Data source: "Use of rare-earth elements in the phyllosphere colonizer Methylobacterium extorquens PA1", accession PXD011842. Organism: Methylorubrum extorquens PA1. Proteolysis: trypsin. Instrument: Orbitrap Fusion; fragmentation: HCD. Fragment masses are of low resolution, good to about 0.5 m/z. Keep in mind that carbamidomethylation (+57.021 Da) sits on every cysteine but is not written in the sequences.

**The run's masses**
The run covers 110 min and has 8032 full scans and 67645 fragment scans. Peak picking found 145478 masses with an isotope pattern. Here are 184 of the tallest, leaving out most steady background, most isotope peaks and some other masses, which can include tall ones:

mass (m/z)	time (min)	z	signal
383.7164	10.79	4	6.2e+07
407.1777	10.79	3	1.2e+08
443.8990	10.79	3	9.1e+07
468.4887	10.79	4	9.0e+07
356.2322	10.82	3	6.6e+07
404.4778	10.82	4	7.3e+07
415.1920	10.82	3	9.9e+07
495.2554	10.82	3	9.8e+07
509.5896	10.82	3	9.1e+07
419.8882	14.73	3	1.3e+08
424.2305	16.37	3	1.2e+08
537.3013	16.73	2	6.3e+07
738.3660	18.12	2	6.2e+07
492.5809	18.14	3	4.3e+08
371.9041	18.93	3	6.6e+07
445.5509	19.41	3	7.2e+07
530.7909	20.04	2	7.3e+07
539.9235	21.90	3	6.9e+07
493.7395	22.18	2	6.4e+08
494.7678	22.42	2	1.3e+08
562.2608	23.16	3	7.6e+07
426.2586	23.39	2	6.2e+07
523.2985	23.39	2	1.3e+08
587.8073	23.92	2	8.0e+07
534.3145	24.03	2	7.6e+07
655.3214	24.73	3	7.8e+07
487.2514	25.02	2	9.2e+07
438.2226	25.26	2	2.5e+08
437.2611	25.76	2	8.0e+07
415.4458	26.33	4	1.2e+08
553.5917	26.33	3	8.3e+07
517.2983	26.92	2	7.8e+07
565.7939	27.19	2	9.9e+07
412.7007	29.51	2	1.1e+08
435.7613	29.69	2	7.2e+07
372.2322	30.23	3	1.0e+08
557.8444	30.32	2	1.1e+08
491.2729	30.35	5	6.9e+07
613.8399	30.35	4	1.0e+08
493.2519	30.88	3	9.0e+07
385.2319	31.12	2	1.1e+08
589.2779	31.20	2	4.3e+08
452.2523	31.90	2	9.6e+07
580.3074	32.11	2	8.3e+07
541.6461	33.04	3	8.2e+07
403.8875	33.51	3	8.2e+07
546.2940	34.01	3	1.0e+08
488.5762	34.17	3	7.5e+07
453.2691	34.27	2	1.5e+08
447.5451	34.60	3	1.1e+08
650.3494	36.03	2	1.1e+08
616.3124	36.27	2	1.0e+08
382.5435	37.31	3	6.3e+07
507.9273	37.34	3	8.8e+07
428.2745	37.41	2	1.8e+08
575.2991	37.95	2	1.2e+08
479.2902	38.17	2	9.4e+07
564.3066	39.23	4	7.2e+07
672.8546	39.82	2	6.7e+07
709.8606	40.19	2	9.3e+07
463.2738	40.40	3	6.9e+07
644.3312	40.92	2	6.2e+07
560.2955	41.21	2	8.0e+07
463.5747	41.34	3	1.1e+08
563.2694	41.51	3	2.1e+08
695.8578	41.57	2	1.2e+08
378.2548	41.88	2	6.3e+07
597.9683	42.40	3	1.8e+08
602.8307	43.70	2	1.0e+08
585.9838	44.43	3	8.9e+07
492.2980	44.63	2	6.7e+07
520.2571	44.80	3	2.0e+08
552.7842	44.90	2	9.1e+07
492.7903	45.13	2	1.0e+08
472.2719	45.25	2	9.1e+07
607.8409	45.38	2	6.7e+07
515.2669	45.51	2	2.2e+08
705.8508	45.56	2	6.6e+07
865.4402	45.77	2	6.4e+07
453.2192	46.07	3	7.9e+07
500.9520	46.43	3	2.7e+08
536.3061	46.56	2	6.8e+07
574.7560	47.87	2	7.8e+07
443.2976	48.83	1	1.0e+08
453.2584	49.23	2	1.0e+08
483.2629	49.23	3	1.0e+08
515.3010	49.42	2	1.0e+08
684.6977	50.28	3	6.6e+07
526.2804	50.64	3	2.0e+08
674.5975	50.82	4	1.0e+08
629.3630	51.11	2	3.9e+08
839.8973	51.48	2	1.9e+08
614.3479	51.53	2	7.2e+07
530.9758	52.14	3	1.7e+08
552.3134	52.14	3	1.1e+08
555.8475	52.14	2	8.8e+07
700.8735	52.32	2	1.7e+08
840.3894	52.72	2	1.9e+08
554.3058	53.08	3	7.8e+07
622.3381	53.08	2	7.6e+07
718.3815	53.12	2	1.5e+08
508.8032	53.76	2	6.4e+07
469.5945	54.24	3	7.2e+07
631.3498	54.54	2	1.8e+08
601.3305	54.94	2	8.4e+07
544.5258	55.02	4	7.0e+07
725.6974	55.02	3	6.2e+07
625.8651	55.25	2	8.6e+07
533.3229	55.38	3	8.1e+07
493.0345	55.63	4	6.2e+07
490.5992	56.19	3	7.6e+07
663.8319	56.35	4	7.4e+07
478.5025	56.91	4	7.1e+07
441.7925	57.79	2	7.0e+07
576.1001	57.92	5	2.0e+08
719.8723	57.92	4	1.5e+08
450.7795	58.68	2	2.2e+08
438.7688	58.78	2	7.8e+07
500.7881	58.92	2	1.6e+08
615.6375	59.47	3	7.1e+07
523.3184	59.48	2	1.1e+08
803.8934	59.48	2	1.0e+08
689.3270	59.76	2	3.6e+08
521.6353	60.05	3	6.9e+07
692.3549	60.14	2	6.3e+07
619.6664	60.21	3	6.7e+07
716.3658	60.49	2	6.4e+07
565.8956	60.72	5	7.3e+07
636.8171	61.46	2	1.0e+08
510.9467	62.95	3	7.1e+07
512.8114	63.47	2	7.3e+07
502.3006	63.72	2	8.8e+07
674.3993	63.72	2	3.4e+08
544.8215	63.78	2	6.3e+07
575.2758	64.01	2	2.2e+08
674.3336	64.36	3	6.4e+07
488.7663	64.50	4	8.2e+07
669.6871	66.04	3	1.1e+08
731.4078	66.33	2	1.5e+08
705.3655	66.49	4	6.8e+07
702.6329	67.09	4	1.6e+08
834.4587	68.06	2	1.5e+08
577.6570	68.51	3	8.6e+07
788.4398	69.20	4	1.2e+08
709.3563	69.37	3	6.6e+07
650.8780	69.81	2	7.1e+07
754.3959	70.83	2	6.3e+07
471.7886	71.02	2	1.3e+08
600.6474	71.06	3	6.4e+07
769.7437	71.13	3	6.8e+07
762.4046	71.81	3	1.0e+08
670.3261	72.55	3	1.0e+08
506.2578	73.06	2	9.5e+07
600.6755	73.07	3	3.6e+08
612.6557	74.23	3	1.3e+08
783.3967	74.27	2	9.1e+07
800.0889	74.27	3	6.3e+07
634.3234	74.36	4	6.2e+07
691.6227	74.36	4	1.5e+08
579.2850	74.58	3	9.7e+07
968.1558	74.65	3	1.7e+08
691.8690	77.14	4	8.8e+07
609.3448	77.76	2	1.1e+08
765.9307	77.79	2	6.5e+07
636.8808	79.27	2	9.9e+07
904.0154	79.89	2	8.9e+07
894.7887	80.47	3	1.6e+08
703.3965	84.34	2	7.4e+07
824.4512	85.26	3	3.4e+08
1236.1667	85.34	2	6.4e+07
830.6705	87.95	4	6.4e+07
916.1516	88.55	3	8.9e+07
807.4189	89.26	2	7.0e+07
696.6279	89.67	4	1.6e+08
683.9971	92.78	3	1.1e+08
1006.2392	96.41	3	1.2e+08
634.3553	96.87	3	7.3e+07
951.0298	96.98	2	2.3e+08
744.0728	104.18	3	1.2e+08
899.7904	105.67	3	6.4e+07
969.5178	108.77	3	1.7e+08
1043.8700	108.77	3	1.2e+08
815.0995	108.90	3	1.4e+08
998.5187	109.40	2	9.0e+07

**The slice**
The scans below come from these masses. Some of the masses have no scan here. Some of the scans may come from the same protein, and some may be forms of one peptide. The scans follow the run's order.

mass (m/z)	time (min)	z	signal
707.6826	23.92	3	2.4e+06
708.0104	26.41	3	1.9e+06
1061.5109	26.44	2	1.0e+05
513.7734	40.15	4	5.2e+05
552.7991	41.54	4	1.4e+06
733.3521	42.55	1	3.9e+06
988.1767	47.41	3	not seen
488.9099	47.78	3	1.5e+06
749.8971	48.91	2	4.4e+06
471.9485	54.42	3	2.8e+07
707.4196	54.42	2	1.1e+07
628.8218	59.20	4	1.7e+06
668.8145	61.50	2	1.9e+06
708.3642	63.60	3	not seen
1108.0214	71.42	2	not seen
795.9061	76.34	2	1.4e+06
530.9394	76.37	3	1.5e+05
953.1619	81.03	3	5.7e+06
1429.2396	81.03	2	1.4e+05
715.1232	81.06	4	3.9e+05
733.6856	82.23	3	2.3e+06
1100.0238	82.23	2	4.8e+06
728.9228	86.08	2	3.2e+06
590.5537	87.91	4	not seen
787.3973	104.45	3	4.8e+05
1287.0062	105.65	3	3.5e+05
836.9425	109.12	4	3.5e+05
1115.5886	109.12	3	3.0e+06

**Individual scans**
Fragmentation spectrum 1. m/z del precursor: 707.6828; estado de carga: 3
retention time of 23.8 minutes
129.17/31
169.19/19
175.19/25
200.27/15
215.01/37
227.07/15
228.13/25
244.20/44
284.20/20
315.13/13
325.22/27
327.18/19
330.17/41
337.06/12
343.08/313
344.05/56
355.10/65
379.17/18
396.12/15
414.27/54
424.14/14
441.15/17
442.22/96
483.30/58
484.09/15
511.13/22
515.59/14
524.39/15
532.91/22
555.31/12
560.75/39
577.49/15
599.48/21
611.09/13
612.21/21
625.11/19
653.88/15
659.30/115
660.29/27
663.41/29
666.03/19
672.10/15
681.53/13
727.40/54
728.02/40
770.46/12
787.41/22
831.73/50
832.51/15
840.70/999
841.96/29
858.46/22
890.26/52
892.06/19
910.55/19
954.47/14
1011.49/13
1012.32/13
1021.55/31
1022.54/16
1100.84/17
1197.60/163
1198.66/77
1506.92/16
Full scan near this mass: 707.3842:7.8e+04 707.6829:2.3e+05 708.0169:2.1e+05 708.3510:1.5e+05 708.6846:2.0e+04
Candidate: VDQVPEGAKPNGAAQPAGSGDR [very high, 99%]
Assignments: [(175.19, "y1"), (215.01, "b2"), (325.22, "b3-H2O"), (343.08, "b3"), (414.27, "a4"), (442.22, "b4"), (560.75, "y18+++"), (599.48, "y13++"), (659.30, "y7"), (660.29, "y7 isotope"), (663.41, "y14++"), (727.40, "y16++"), (787.41, "y8"), (840.70, "y18++"), (858.46, "y9"), (890.26, "y19++"), (1021.55, "b10"), (1022.54, "b10 isotope"), (1197.60, "y13"), (1198.66, "y13 isotope")]

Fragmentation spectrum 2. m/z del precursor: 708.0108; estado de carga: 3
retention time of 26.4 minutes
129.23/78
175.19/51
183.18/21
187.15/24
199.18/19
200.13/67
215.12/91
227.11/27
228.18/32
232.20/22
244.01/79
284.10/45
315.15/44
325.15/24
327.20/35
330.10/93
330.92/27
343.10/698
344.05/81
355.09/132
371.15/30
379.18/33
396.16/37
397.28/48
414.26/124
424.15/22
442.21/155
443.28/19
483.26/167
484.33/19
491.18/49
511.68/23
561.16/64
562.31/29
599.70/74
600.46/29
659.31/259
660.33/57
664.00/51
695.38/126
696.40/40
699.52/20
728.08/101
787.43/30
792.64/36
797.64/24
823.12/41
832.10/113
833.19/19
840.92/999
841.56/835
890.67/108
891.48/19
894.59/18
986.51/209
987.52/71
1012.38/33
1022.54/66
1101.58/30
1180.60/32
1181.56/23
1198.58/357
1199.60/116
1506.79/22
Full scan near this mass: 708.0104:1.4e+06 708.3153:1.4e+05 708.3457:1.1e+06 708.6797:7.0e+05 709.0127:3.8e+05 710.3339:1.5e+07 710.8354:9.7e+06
Compared with scan 1, the neutral mass is about 0.98 Da heavier. The peaks in common include that scan's b3, b4, y1, y7, y8, y13++, y18++ and y19++.
Candidate: VDQVPEGAKPN(deam)GAAQPAGSGDR [high, 95%]
Assignments: [(175.19, "y1"), (187.15, "a2"), (215.12, "b2"), (315.15, "a3"), (325.15, "b3-H2O"), (330.10, "y3-NH3 or y7++"), (343.10, "b3"), (414.26, "a4"), (424.15, "b4-H2O"), (442.21, "b4"), (443.28, "b4 isotope"), (491.18, "y5"), (599.70, "y13++"), (659.31, "y7"), (660.33, "y7 isotope"), (664.00, "y14++"), (699.52, "y15++"), (728.08, "y16++"), (787.43, "y8"), (792.64, "y17++"), (832.10, "y18-H2O++"), (840.92, "y18++"), (890.67, "y19++"), (986.51, "y11"), (987.52, "y11 isotope"), (1101.58, "y12"), (1180.60, "y13-H2O"), (1198.58, "y13"), (1199.60, "y13 isotope")]

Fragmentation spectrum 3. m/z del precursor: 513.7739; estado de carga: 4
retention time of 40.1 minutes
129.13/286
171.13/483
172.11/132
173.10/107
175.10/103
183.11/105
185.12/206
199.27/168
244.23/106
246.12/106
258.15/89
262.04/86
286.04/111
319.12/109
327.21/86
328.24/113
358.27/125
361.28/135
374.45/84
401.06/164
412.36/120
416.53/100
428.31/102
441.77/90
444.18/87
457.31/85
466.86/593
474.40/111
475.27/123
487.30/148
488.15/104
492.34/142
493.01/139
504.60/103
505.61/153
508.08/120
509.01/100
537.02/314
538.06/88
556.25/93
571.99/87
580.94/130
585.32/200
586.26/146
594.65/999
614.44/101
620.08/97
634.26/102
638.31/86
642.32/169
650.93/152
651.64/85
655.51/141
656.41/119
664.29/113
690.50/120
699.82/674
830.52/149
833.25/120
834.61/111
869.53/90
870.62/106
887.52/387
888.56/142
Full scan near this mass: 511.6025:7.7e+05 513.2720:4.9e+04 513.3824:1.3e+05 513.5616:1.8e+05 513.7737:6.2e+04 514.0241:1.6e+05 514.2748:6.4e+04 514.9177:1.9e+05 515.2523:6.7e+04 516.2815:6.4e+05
Candidate: VVDGLGNPIDGKGPIQSTER [very high, 99%]
Assignments: [(171.13, "a2"), (175.10, "y1"), (199.27, "b2"), (466.86, "y13+++"), (475.27, "y4-NH3"), (492.34, "y4"), (537.02, "y10++"), (594.65, "y11++"), (650.93, "y12++"), (655.51, "b7"), (699.82, "y13++"), (830.52, "y7"), (869.53, "y8-H2O"), (887.52, "y8"), (888.56, "y8 isotope")]

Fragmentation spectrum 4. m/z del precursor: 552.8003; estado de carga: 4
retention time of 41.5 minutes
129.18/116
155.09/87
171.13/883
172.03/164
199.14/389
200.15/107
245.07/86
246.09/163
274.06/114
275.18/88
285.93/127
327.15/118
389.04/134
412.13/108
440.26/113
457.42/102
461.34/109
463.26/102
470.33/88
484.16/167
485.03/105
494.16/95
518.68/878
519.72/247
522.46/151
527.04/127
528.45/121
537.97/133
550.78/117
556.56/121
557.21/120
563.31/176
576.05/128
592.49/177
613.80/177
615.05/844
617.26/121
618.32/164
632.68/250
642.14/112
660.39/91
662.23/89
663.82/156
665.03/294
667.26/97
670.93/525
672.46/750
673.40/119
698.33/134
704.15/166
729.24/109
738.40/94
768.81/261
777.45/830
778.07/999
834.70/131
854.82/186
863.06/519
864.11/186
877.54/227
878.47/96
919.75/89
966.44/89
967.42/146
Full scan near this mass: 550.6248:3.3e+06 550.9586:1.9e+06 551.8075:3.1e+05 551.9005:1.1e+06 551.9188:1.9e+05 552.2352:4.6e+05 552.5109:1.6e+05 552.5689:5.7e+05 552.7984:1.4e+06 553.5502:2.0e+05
Against scan 3, the neutral mass is about 156.11 Da heavier. The peaks in common include that scan's b2. Moved by the same mass, divided by the ion's charge: that scan's y10++ to 615.05 (y11++ here), y11++ to 672.46 (y12++ here), y12++ to 729.24 (y13++ here), y13++ to 777.45 (y14++ here), y13+++ to 518.68 (y14+++ here).
Candidate: VVDGLGNPIDGKGPIQSTERR [very high, 99%]
Assignments: [(171.13, "a2"), (199.14, "b2"), (484.16, "b5"), (518.68, "y14+++"), (522.46, "y9++"), (615.05, "y11++"), (660.39, "b14++"), (670.93, "y19+++"), (672.46, "y12++"), (729.24, "y13++"), (777.45, "y14++"), (834.70, "y15++"), (863.06, "y16++"), (919.75, "y17++")]

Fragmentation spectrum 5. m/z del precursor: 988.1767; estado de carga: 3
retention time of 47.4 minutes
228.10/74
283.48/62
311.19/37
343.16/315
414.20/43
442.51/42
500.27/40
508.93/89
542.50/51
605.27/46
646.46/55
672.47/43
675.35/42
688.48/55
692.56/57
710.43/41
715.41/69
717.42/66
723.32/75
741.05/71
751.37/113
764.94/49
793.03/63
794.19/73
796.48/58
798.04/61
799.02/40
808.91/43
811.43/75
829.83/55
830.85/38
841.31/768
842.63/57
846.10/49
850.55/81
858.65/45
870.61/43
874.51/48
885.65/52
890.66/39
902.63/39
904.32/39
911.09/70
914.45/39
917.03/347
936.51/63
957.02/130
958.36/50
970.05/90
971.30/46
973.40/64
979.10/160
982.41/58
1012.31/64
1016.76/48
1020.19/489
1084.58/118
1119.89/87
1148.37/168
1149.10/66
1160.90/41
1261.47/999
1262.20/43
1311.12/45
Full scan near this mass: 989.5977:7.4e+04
Relative to scan 1, the neutral mass is about 841.48 Da heavier. Recurring here: that scan's b3. Moved by the same mass, divided by the ion's charge: that scan's y1 to 1016.76 (y9 here), y13++ to 1020.19 (y21++ here), y16++ to 1148.37 (y24++ here), y18++ to 1261.47 (y26++ here), y18+++ to 841.31 (y26+++ here).
Candidate: VDQVPEGAKPNGAAQPAGSGDRVFASPLAR [high, 90%]
Assignments: [(228.10, "y2-H2O"), (343.16, "b3"), (508.93, "y9++"), (751.37, "y15++"), (796.48, "b8"), (841.31, "y26+++"), (850.55, "y17++"), (914.45, "y19++"), (1016.76, "y9"), (1020.19, "y21++"), (1119.89, "y23++"), (1148.37, "y24++"), (1261.47, "y26++")]

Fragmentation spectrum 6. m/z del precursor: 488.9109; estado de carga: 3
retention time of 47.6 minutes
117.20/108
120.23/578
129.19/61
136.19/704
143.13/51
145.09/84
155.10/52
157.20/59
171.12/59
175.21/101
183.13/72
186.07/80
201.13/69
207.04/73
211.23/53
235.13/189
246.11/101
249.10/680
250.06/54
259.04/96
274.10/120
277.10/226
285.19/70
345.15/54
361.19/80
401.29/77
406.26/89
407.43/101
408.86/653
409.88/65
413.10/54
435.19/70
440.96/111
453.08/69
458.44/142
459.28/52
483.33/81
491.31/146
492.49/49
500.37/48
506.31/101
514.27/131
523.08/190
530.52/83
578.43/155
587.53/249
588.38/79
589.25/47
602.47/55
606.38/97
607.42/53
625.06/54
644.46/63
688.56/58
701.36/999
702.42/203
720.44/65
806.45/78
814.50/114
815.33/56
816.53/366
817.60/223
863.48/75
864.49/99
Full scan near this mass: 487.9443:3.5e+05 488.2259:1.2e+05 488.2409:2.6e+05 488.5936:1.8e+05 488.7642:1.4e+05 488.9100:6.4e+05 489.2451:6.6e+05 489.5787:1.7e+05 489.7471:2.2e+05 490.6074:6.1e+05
Candidate: GSFEEVPLDGMRK [very high, 99%]
Assignments: [(117.20, "a2"), (120.23, "imm(F)"), (129.19, "y1-H2O"), (145.09, "b2"), (246.11, "y4++"), (274.10, "b3-H2O"), (285.19, "y2-H2O"), (408.86, "y7++"), (440.96, "y11+++"), (458.44, "y8++"), (491.31, "y4"), (492.49, "y4 isotope"), (523.08, "y9++"), (578.43, "y10-H2O++"), (587.53, "y10++"), (606.38, "y5"), (816.53, "y7"), (817.60, "y7 isotope")]

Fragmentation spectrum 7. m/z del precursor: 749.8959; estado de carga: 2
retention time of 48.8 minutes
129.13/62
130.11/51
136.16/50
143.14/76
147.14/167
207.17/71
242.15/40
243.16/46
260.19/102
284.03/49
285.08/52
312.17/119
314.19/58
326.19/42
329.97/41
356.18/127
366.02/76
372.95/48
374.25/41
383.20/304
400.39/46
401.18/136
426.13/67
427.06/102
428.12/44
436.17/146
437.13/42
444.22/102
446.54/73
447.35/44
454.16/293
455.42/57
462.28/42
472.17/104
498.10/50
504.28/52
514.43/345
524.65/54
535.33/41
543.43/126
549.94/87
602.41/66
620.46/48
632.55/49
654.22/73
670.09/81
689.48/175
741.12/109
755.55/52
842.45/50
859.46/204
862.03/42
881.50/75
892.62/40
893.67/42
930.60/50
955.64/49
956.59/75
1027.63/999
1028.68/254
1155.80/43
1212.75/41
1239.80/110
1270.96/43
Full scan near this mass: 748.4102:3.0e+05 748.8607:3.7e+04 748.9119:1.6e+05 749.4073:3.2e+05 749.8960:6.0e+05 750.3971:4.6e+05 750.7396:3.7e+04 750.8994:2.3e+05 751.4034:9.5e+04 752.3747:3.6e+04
Candidate: AASGGGAPAGLSLDQVK [very high, 99%]
Assignments: [(129.13, "y1-H2O"), (143.14, "b2"), (147.14, "y1"), (326.19, "b5-H2O"), (356.18, "y3-H2O"), (374.25, "y3"), (383.20, "b6-H2O"), (401.18, "b6"), (444.22, "a7"), (454.16, "b7-H2O"), (472.17, "b7"), (514.43, "y10++"), (549.94, "y11++"), (602.41, "y5"), (670.09, "y15-H2O++"), (689.48, "y6"), (741.12, "precursor-H2O++"), (842.45, "y8-NH3"), (859.46, "y8"), (930.60, "y9"), (1027.63, "y10"), (1028.68, "y10 isotope"), (1155.80, "y12"), (1212.75, "y13")]

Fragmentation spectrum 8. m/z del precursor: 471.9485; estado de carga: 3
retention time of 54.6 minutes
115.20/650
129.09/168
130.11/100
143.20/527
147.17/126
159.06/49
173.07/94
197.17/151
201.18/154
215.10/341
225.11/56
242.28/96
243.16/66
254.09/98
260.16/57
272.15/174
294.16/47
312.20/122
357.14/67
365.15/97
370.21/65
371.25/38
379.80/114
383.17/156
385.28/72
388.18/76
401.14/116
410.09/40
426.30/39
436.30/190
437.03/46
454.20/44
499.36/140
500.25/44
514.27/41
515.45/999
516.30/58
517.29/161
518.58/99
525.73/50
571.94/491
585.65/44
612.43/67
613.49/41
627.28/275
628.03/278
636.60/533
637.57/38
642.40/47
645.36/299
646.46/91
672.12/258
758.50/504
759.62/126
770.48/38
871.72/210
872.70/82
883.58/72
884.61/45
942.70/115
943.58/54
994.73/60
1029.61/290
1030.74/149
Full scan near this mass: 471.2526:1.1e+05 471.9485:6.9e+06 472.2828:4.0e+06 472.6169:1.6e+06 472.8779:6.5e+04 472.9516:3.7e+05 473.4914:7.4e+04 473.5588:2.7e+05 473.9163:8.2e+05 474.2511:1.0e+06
Candidate: AAEISAILKEQIK [very high, 99%]
Assignments: [(115.20, "a2"), (129.09, "y1-H2O"), (143.20, "b2"), (147.17, "y1"), (242.28, "y2-H2O"), (254.09, "b3-H2O"), (260.16, "y2"), (272.15, "b3"), (379.80, "y6++"), (388.18, "y3"), (436.30, "y7++"), (454.20, "b5-H2O"), (499.36, "y4-H2O"), (515.45, "y9++"), (517.29, "y4"), (571.94, "y10++"), (636.60, "y11++"), (645.36, "y5"), (646.46, "y5 isotope"), (672.12, "y12++"), (758.50, "y6"), (759.62, "y6 isotope"), (871.72, "y7"), (872.70, "y7 isotope"), (942.70, "y8"), (943.58, "y8 isotope"), (1029.61, "y9"), (1030.74, "y9 isotope")]

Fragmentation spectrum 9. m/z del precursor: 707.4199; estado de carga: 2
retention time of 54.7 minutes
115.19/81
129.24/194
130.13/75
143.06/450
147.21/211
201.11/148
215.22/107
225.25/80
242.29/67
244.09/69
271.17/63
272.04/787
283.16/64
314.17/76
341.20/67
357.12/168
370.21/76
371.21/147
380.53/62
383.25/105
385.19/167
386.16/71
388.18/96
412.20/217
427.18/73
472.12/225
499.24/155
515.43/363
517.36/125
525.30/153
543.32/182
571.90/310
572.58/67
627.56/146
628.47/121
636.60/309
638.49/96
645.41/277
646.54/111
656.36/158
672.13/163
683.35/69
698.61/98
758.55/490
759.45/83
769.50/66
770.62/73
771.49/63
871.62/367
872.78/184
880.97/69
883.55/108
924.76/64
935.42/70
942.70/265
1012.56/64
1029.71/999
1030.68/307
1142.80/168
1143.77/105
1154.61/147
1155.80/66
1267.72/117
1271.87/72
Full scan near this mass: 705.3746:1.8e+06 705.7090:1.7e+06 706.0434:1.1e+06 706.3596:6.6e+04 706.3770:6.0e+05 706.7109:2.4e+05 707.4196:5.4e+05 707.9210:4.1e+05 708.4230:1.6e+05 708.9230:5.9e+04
The same neutral mass as scan 8, at another charge and at about the same time. The peaks in common include that scan's y6, y7, y8, y9, y9++, y10++, y11++ and y12++.
Candidate: AAEISAILKEQIK [very high, 99%]
Assignments: [(115.19, "a2"), (129.24, "y1-H2O"), (143.06, "b2"), (147.21, "y1"), (242.29, "y2-H2O"), (244.09, "a3"), (272.04, "b3"), (370.21, "y3-H2O"), (385.19, "b4"), (388.18, "y3"), (472.12, "y8++ or b5"), (499.24, "y4-H2O"), (515.43, "y9++"), (517.36, "y4"), (525.30, "b6-H2O"), (543.32, "b6"), (571.90, "y10++"), (627.56, "y11-H2O++ or y5-H2O"), (636.60, "y11++"), (638.49, "b7-H2O"), (645.41, "y5"), (646.54, "y5 isotope"), (656.36, "b7"), (672.13, "y12++"), (698.61, "precursor-H2O++"), (758.55, "y6"), (759.45, "y6 isotope"), (769.50, "b8"), (871.62, "y7"), (872.78, "y7 isotope"), (924.76, "y8-H2O"), (942.70, "y8"), (1012.56, "y9-NH3"), (1029.71, "y9"), (1030.68, "y9 isotope"), (1142.80, "y10"), (1143.77, "y10 isotope"), (1154.61, "b11"), (1155.80, "b11 isotope"), (1267.72, "b12"), (1271.87, "y11")]

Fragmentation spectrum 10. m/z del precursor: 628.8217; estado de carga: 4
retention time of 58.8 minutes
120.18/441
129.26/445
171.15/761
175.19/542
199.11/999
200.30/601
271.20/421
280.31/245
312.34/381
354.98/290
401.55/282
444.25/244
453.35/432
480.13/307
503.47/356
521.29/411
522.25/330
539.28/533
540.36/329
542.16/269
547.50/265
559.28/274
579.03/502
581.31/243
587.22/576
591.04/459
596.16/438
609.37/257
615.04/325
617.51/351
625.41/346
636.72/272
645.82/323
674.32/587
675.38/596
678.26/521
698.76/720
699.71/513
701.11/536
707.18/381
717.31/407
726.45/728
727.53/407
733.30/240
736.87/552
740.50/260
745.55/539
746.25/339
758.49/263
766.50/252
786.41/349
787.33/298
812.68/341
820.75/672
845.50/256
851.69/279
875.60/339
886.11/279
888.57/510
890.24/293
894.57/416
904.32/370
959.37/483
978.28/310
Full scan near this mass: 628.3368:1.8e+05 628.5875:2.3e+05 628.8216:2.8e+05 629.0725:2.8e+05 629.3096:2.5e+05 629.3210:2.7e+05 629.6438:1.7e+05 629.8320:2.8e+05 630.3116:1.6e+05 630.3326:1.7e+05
Candidate: VVVKDGQPTVAQVMTATLSCDHR [very high, 99%]
Assignments: [(171.15, "a2"), (175.19, "y1"), (199.11, "b2"), (271.20, "b5++"), (280.31, "b3-H2O"), (312.34, "y2"), (581.31, "b6-NH3"), (587.22, "y4"), (645.82, "y11++"), (674.32, "y5"), (726.45, "b7"), (727.53, "b7 isotope"), (745.55, "y13++"), (787.33, "y6"), (845.50, "y15++"), (888.57, "y7"), (959.37, "y8")]

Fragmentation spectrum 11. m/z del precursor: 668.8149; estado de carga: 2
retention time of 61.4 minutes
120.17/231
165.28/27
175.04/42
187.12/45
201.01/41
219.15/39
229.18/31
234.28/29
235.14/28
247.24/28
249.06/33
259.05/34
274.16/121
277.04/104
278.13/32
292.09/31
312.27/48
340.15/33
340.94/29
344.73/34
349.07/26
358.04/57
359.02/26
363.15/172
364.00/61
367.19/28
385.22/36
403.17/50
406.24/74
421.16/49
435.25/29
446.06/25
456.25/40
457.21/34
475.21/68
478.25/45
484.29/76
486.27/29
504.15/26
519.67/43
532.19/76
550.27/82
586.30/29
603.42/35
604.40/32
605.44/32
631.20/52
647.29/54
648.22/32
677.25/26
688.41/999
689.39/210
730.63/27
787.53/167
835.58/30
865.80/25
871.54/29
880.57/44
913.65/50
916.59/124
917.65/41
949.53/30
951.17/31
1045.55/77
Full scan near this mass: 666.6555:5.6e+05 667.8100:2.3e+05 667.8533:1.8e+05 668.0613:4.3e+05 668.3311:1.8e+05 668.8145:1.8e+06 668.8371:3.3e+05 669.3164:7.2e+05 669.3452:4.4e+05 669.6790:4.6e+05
Relative to scan 6, this peptide measures about 128.10 Da lighter. Moved by the same mass, divided by the ion's charge: that scan's y4 to 363.15 (y3 here), y5 to 478.25 (y4 here), y7 to 688.41 (y6 here), y7++ to 344.73 (y6++ here).
Candidate: GSFEEVPLDGMR [very high, 99%]
Assignments: [(120.17, "imm(F)"), (274.16, "b3-H2O"), (292.09, "b3"), (344.73, "y6++"), (363.15, "y3"), (364.00, "y3 isotope"), (403.17, "b4-H2O"), (421.16, "b4"), (478.25, "y4"), (532.19, "b5-H2O"), (550.27, "b5"), (688.41, "y6"), (689.39, "y6 isotope"), (787.53, "y7"), (916.59, "y8"), (917.65, "y8 isotope"), (1045.55, "y9")]

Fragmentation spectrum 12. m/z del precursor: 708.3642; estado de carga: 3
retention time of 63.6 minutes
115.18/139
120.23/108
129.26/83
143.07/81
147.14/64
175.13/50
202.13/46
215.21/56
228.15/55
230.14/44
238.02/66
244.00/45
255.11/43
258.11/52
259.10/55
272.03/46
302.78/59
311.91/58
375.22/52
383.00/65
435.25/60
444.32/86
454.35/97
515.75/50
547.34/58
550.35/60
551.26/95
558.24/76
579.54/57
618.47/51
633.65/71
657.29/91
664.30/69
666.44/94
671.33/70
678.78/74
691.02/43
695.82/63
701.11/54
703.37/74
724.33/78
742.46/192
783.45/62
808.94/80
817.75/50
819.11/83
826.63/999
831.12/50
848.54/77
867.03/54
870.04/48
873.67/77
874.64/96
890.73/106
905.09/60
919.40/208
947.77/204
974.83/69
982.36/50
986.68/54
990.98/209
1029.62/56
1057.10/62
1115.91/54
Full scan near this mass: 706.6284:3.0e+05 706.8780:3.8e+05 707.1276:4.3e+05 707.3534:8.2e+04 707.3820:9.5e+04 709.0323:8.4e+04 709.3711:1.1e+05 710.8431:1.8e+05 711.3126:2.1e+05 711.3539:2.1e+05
Against scan 7, this peptide measures about 624.29 Da heavier. The peaks in common include that scan's b2 and y1. Moved by the same mass, divided by the ion's charge: scan 7's y10++ to 826.63 (y15++ here).
Candidate: AASGGGAPAGLSLDQVKGFYEK [high, 90%]
Assignments: [(115.18, "a2"), (120.23, "imm(F)"), (143.07, "b2"), (147.14, "y1"), (202.13, "a3"), (230.14, "b3"), (258.11, "y2-H2O"), (444.32, "a7"), (454.35, "b7-H2O"), (551.26, "b8-H2O"), (657.29, "y11++"), (742.46, "y13++"), (826.63, "y15++"), (890.73, "y17++"), (919.40, "y18++"), (947.77, "y19++"), (990.98, "y20++")]

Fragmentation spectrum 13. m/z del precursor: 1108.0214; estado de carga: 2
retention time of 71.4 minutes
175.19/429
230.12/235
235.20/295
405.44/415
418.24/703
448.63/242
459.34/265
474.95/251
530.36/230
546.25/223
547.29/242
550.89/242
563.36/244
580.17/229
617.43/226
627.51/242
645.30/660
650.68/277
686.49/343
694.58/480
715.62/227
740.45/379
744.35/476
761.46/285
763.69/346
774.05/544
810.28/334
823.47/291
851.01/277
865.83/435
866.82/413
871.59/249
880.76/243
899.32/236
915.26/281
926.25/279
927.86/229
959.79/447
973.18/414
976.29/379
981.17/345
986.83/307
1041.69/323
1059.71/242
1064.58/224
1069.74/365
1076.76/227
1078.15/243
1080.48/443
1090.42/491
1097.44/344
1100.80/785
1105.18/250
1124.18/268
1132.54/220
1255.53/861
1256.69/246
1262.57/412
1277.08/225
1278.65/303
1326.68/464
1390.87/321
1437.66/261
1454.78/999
Candidate: VYGLDNVQAGEM(ox)VEFESGVR [high, 90%]
Assignments: [(175.19, "y1"), (235.20, "a2"), (418.24, "y4"), (530.36, "b5-H2O or y5-NH3"), (547.29, "y5"), (645.30, "b6-NH3"), (694.58, "y6"), (744.35, "b7-NH3"), (761.46, "b7"), (823.47, "y7"), (871.59, "b8-H2O"), (1069.74, "y9"), (1255.53, "y11"), (1256.69, "y11 isotope"), (1326.68, "y12"), (1437.66, "y13-NH3"), (1454.78, "y13")]

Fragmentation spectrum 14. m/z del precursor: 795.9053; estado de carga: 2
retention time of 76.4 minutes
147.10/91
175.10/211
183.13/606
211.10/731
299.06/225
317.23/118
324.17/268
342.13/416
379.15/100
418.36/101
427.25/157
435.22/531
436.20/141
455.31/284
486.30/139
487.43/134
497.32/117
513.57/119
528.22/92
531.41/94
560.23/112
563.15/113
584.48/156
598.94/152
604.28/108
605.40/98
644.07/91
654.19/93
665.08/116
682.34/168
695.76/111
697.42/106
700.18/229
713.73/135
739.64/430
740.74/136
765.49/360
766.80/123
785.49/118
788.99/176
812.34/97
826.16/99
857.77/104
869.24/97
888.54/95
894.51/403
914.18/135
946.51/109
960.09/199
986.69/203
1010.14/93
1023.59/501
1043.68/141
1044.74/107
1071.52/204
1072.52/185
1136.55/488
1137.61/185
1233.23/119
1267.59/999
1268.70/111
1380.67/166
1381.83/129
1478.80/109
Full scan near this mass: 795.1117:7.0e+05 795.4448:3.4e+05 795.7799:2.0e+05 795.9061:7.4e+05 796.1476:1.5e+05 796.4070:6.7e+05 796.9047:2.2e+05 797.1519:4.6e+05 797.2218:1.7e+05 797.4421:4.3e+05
Candidate: IPIMLEECGLPYR [very high, 99%]
Assignments: [(175.10, "y1"), (183.13, "a2"), (211.10, "b2"), (324.17, "b3"), (427.25, "a4"), (435.22, "y3"), (436.20, "y3 isotope"), (455.31, "b4"), (697.42, "b6"), (739.64, "y12++"), (765.49, "y6"), (894.51, "y7"), (1023.59, "y8"), (1136.55, "y9"), (1137.61, "y9 isotope"), (1267.59, "y10"), (1268.70, "y10 isotope"), (1380.67, "y11"), (1381.83, "y11 isotope")]

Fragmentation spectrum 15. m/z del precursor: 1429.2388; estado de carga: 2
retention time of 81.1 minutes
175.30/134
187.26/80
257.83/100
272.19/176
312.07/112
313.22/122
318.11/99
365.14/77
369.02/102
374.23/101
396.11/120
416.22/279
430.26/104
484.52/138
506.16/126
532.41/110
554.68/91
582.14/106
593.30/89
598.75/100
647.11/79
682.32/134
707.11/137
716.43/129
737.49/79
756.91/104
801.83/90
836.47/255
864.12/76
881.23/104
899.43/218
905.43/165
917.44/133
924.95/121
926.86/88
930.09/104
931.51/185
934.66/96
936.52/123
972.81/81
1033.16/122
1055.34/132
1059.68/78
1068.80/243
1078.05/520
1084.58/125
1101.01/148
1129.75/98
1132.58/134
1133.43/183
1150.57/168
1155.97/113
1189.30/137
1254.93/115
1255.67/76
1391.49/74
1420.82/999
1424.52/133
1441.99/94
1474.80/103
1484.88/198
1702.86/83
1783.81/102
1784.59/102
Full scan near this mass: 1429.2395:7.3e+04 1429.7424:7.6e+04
Candidate: EQIKNFGQEAEVTEVGQVLAVGDGIAR [high, 90%]
Assignments: [(175.30, "y1"), (416.22, "y4"), (917.44, "a8"), (1254.93, "y13"), (1474.80, "b13"), (1484.88, "y15"), (1702.86, "b15"), (1783.81, "y18")]

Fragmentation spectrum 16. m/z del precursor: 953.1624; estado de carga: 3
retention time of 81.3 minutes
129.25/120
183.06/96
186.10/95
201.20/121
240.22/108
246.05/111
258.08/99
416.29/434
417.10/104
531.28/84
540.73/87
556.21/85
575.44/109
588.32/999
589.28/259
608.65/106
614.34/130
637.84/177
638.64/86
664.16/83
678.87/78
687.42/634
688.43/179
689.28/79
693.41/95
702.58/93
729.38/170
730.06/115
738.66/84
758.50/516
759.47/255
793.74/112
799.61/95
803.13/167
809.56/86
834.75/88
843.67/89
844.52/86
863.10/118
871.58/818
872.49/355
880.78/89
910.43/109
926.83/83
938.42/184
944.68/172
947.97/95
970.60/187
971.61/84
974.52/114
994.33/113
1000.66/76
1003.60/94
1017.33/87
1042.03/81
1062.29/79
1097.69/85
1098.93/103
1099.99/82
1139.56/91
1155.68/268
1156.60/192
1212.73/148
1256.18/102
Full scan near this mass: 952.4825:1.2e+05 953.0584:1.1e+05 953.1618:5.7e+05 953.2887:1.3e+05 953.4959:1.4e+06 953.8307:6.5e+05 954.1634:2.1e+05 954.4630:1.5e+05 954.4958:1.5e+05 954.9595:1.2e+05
Candidate: EQIKNFGQEAEVTEVGQVLAVGDGIAR [high, 90%]
Assignments: [(240.22, "b2-H2O"), (246.05, "y2"), (258.08, "b2"), (416.29, "y4"), (417.10, "y4 isotope"), (531.28, "y5"), (588.32, "y6"), (589.28, "y6 isotope"), (637.84, "b11++"), (687.42, "y7"), (688.43, "y7 isotope"), (758.50, "y8"), (759.47, "y8 isotope"), (871.58, "y9"), (872.49, "y9 isotope"), (880.78, "b16++"), (910.43, "y26+++"), (944.68, "b17++"), (970.60, "y10"), (971.61, "y10 isotope"), (994.33, "b18++"), (1155.68, "y12"), (1156.60, "y12 isotope"), (1212.73, "b23-H2O++")]

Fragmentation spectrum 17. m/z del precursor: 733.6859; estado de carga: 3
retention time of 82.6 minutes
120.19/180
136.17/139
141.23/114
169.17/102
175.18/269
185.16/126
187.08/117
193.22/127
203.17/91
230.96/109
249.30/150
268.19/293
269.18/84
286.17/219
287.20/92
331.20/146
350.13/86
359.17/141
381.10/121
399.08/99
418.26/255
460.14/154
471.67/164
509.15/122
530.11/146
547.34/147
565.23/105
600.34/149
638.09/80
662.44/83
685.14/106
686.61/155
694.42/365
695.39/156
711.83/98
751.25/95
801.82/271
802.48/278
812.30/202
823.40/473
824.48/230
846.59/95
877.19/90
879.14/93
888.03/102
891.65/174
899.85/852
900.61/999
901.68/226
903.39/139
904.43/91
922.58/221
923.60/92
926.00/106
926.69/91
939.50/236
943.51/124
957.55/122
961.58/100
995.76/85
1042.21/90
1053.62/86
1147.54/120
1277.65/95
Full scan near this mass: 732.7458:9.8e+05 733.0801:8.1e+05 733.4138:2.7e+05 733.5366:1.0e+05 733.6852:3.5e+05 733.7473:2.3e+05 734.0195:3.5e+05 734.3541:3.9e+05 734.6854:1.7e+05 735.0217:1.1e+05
Against scan 13, this peptide measures about 15.99 Da lighter. The peaks in common include scan 13's y1, y4, y5, y6 and y7. Shifted by that mass: scan 13's y9 to 1053.62.
Candidate: VYGLDNVQAGEMVEFESGVR [high, 90%]
Assignments: [(120.19, "imm(F)"), (136.17, "imm(Y)"), (175.18, "y1"), (331.20, "y3"), (418.26, "y4"), (547.34, "y5"), (662.44, "b6"), (694.42, "y6"), (695.39, "y6 isotope"), (823.40, "y7"), (824.48, "y7 isotope"), (891.65, "b16++"), (922.58, "y8"), (923.60, "y8 isotope"), (926.00, "b17-H2O++"), (943.51, "b9-NH3"), (1053.62, "y9"), (1277.65, "b12")]

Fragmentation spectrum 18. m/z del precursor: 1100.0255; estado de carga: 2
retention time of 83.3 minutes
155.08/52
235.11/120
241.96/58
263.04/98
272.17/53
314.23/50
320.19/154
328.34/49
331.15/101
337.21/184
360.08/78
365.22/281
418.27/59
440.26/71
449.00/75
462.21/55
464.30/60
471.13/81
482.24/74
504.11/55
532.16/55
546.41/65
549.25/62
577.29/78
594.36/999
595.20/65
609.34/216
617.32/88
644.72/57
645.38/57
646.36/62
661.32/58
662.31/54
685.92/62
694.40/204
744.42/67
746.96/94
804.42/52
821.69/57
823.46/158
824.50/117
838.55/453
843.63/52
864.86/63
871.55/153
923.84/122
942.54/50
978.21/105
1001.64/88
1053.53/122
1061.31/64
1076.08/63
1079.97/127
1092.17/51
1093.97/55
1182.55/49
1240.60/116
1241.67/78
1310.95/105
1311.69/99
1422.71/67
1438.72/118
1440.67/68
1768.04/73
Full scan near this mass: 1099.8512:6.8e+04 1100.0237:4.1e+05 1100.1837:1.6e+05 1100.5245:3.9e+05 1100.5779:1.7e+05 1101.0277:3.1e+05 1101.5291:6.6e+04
The same neutral mass as scan 17, at another charge. The peaks in common include that scan's b6, y3, y4, y6, y7 and y9.
Candidate: VYGLDNVQAGEMVEFESGVR [very high, 99%]
Assignments: [(235.11, "a2"), (263.04, "b2"), (314.23, "y3-NH3"), (320.19, "b3"), (331.15, "y3"), (418.27, "y4"), (645.38, "b6-NH3"), (662.31, "b6"), (694.40, "y6"), (744.42, "b7-NH3"), (823.46, "y7"), (871.55, "b8-H2O"), (942.54, "b9-H2O"), (1053.53, "y9"), (1182.55, "y10"), (1438.72, "y13")]

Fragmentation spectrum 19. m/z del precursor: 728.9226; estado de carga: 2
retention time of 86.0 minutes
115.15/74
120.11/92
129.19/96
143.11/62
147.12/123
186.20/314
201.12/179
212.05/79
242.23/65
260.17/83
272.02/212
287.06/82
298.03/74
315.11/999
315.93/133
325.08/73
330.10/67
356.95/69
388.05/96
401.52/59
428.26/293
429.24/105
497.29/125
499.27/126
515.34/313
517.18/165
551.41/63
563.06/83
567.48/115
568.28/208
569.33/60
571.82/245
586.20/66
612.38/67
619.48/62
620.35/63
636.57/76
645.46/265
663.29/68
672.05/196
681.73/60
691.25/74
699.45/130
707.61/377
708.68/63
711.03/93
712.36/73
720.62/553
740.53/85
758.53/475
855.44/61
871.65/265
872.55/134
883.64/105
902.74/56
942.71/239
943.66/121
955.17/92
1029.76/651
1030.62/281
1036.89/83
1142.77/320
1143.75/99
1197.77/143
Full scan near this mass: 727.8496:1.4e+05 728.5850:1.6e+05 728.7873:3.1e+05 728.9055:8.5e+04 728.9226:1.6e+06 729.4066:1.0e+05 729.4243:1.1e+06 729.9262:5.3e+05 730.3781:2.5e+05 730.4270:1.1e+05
Relative to scan 9, this peptide measures about 43.01 Da heavier. The peaks in common include that scan's y5, y6, y7, y8, y9, y10, y11++ and y12++. Moved by the same mass: scan 9's b2 to 186.20, b3 to 315.11, b4 to 428.26, b7 to 699.45, b11 to 1197.77.
Candidate: (carb)-AAEISAILKEQIK [high, 90%]
Assignments: [(115.15, "b1"), (129.19, "y1-H2O"), (147.12, "y1"), (186.20, "b2"), (242.23, "y2-H2O"), (260.17, "y2"), (315.11, "b3"), (428.26, "b4"), (429.24, "b4 isotope"), (497.29, "b5-H2O"), (499.27, "y4-H2O"), (515.34, "b5"), (563.06, "y10-H2O++"), (568.28, "b6-H2O"), (569.33, "b6-H2O isotope"), (636.57, "y11++"), (645.46, "y5"), (672.05, "y12++"), (699.45, "b7"), (740.53, "y6-H2O"), (758.53, "y6"), (871.65, "y7"), (872.55, "y7 isotope"), (942.71, "y8"), (943.66, "y8 isotope"), (1029.76, "y9"), (1030.62, "y9 isotope"), (1142.77, "y10"), (1143.75, "y10 isotope"), (1197.77, "b11")]

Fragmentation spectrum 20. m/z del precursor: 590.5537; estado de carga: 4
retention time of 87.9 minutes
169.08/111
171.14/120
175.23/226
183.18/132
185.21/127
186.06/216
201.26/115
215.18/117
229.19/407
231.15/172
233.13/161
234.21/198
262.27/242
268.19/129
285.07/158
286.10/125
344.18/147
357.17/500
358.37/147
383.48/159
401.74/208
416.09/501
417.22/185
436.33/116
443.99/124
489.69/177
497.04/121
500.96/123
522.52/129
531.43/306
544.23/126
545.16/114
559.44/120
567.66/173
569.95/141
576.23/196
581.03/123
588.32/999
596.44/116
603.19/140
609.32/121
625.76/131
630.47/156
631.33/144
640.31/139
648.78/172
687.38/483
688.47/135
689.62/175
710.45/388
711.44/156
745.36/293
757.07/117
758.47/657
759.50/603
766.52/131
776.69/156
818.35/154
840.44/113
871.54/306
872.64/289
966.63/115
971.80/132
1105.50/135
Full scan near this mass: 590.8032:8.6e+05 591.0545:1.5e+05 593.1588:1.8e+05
Against scan 16, this peptide measures about 498.28 Da lighter. The peaks in common include that scan's y4, y5, y6, y7, y8 and y9.
Candidate: NFGQEAEVTEVGQVLAVGDGIAR [very high, 99%]
Assignments: [(175.23, "y1"), (229.19, "y2-NH3"), (234.21, "a2"), (262.27, "b2"), (344.18, "y7++"), (416.09, "y4"), (417.22, "y4 isotope"), (436.33, "y9++"), (531.43, "y5"), (576.23, "b5"), (588.32, "y6"), (687.38, "y7"), (688.47, "y7 isotope"), (758.47, "y8"), (871.54, "y9"), (1105.50, "b10")]

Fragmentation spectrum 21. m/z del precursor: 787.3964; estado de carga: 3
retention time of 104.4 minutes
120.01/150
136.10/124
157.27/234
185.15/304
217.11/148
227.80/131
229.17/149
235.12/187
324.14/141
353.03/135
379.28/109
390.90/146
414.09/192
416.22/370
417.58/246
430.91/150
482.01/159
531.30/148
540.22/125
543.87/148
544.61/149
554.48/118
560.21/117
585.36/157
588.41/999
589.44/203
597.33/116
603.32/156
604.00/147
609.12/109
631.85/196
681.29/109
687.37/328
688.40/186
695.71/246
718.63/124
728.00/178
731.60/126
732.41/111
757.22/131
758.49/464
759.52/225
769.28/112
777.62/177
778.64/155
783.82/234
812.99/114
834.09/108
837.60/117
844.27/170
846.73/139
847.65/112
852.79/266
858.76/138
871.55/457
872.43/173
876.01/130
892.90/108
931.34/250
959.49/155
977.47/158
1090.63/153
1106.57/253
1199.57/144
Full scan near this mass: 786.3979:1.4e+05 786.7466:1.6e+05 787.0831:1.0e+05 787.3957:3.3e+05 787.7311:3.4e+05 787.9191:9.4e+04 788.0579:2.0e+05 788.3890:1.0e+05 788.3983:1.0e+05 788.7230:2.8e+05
Compared with scan 20, this peptide measures about 0.98 Da heavier. Recurring here: that scan's y4, y5, y6, y7, y8 and y9.
Candidate: N(deam)FGQEAEVTEVGQVLAVGDGIAR [moderate, 80%]; NFGQ(deam)EAEVTEVGQVLAVGDGIAR [very low, 10%]
Assignments, assuming the first: [(120.01, "imm(F)"), (229.17, "y2-NH3"), (235.12, "a2"), (416.22, "y4"), (531.30, "y5"), (560.21, "b5-NH3"), (588.41, "y6"), (589.44, "y6 isotope"), (603.32, "b11++"), (631.85, "b12++"), (687.37, "y7"), (688.40, "y7 isotope"), (758.49, "y8"), (759.52, "y8 isotope"), (837.60, "b16++"), (871.55, "y9"), (872.43, "y9 isotope"), (892.90, "y18++"), (959.49, "b9-H2O"), (977.47, "b9"), (1106.57, "b10")]

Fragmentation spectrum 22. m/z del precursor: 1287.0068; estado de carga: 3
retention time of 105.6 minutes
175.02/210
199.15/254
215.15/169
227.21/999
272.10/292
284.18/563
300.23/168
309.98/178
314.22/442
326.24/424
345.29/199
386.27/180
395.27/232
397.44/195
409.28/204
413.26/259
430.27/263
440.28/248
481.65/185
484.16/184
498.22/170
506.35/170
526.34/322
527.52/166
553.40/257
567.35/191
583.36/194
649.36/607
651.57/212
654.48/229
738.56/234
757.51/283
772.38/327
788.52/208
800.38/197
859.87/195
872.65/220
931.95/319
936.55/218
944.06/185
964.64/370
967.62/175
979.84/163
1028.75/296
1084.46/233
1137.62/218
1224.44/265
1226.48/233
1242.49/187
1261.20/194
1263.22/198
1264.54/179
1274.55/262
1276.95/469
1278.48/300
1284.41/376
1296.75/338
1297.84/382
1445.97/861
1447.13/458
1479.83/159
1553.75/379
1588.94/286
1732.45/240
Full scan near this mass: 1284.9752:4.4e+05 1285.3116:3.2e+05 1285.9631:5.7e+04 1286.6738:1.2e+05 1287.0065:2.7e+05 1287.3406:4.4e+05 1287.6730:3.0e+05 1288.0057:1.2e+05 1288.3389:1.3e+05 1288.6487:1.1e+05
Candidate: ILVAEGTADVPVNELIALIAEEGEDPGSVQ(deam)APKGGAEAK [moderate, 75%]; ILVAEGTADVPVNELIALIAEEGEDPGSVQAPKGGAEAK isolated at M+1 [very low, 5%]
Assignments, assuming the first: [(199.15, "a2 or b4++"), (227.21, "b2"), (326.24, "b3"), (397.44, "b4"), (526.34, "b5"), (583.36, "b6"), (649.36, "y14++"), (757.51, "y8"), (800.38, "y17++"), (931.95, "y28+++"), (964.64, "y20++"), (1224.44, "b24++"), (1226.48, "y25++"), (1297.84, "y14"), (1445.97, "y29++")]

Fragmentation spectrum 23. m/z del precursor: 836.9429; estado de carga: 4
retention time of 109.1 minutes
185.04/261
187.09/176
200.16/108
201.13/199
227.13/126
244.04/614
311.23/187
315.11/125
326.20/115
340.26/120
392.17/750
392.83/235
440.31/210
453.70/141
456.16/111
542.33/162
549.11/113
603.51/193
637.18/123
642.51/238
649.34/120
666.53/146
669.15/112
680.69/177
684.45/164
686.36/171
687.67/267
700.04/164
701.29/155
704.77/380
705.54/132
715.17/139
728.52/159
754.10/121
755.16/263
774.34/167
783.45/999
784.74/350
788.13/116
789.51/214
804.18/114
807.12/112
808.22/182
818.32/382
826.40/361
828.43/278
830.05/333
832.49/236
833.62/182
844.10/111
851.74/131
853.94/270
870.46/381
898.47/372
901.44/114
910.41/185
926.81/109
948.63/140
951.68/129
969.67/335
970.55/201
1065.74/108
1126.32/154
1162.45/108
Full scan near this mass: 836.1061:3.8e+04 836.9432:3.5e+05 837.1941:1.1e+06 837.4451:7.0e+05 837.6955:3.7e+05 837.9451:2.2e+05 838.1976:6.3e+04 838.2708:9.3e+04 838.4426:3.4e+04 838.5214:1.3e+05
Candidate: ILVAEGTADVPVNELIALIAEEGEDPGSVQAPK [high, 90%]
Assignments: [(227.13, "b2"), (244.04, "y2"), (315.11, "y3"), (326.20, "b3"), (392.17, "y8++"), (542.33, "y5"), (684.45, "b7"), (686.36, "y7"), (783.45, "y8"), (818.32, "b16++"), (832.49, "precursor-H2O++++"), (870.46, "b9"), (898.47, "y9"), (910.41, "b18++")]

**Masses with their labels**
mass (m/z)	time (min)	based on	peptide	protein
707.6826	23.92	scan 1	VDQVPEGAKPNGAAQPAGSGDR	Acetyltransferase component of pyruvate dehydrogenase complex (B7KRB9)
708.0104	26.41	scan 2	VDQVPEGAKPN(deam)GAAQPAGSGDR	Acetyltransferase component of pyruvate dehydrogenase complex (B7KRB9)
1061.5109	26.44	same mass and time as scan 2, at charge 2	VDQVPEGAKPN(deam)GAAQPAGSGDR	Acetyltransferase component of pyruvate dehydrogenase complex (B7KRB9)
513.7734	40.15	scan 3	VVDGLGNPIDGKGPIQSTER	atpA
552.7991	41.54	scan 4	VVDGLGNPIDGKGPIQSTERR	atpA
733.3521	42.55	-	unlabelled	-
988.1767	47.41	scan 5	VDQVPEGAKPNGAAQPAGSGDRVFASPLAR	Acetyltransferase component of pyruvate dehydrogenase complex (B7KRB9)
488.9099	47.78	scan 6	GSFEEVPLDGMRK	Acetyltransferase component of pyruvate dehydrogenase complex (B7KRB9)
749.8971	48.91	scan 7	AASGGGAPAGLSLDQVK	Acetyltransferase component of pyruvate dehydrogenase complex (B7KRB9)
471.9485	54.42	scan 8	AAEISAILKEQIK	atpA
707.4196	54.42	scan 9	AAEISAILKEQIK	atpA
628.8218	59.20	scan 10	VVVKDGQPTVAQVMTATLSCDHR	Acetyltransferase component of pyruvate dehydrogenase complex (B7KRB9)
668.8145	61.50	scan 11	GSFEEVPLDGMR	Acetyltransferase component of pyruvate dehydrogenase complex (B7KRB9)
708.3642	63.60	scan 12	AASGGGAPAGLSLDQVKGFYEK	Acetyltransferase component of pyruvate dehydrogenase complex (B7KRB9)
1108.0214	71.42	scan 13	VYGLDNVQAGEM(ox)VEFESGVR	atpA
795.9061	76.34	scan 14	IPIMLEECGLPYR	Glutathione S-transferase (A0A1S1P1X4)
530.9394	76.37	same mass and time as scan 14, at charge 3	IPIMLEECGLPYR	Glutathione S-transferase (A0A1S1P1X4)
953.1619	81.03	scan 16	EQIKNFGQEAEVTEVGQVLAVGDGIAR	atpA
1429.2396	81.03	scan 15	EQIKNFGQEAEVTEVGQVLAVGDGIAR	atpA
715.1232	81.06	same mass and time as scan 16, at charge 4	EQIKNFGQEAEVTEVGQVLAVGDGIAR	atpA
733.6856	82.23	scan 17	VYGLDNVQAGEMVEFESGVR	atpA
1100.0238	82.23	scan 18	VYGLDNVQAGEMVEFESGVR	atpA
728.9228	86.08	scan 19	(carb)-AAEISAILKEQIK	atpA
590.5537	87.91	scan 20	NFGQEAEVTEVGQVLAVGDGIAR	atpA
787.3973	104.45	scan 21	N(deam)FGQEAEVTEVGQVLAVGDGIAR (site uncertain)	atpA
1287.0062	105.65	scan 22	ILVAEGTADVPVNELIALIAEEGEDPGSVQ(deam)APKGGAEAK (uncertain)	Acetyltransferase component of pyruvate dehydrogenase complex (B7KRB9), if the peptide is right
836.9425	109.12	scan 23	ILVAEGTADVPVNELIALIAEEGEDPGSVQAPK	Acetyltransferase component of pyruvate dehydrogenase complex (B7KRB9)
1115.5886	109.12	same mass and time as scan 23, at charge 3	ILVAEGTADVPVNELIALIAEEGEDPGSVQAPK	Acetyltransferase component of pyruvate dehydrogenase complex (B7KRB9)

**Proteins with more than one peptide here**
- Scans 1, 2, 5, 6, 7, 10, 11, 12 and 23: 8 peptides of Acetyltransferase component of pyruvate dehydrogenase complex (Mchl_3017, B7KRB9, Methylorubrum extorquens). These scans cover residues 59-91, 123-152, 215-249 and 422-444 of its 470 residues. Scan 22 may belong here too.
- Scans 3, 4, 8, 9, 13, 15, 16, 17, 18, 19, 20 and 21: 6 peptides of ATP synthase subunit alpha (atpA, A9W2R3, Methylorubrum extorquens). These scans cover residues 5-60 and 107-127 of its 509 residues.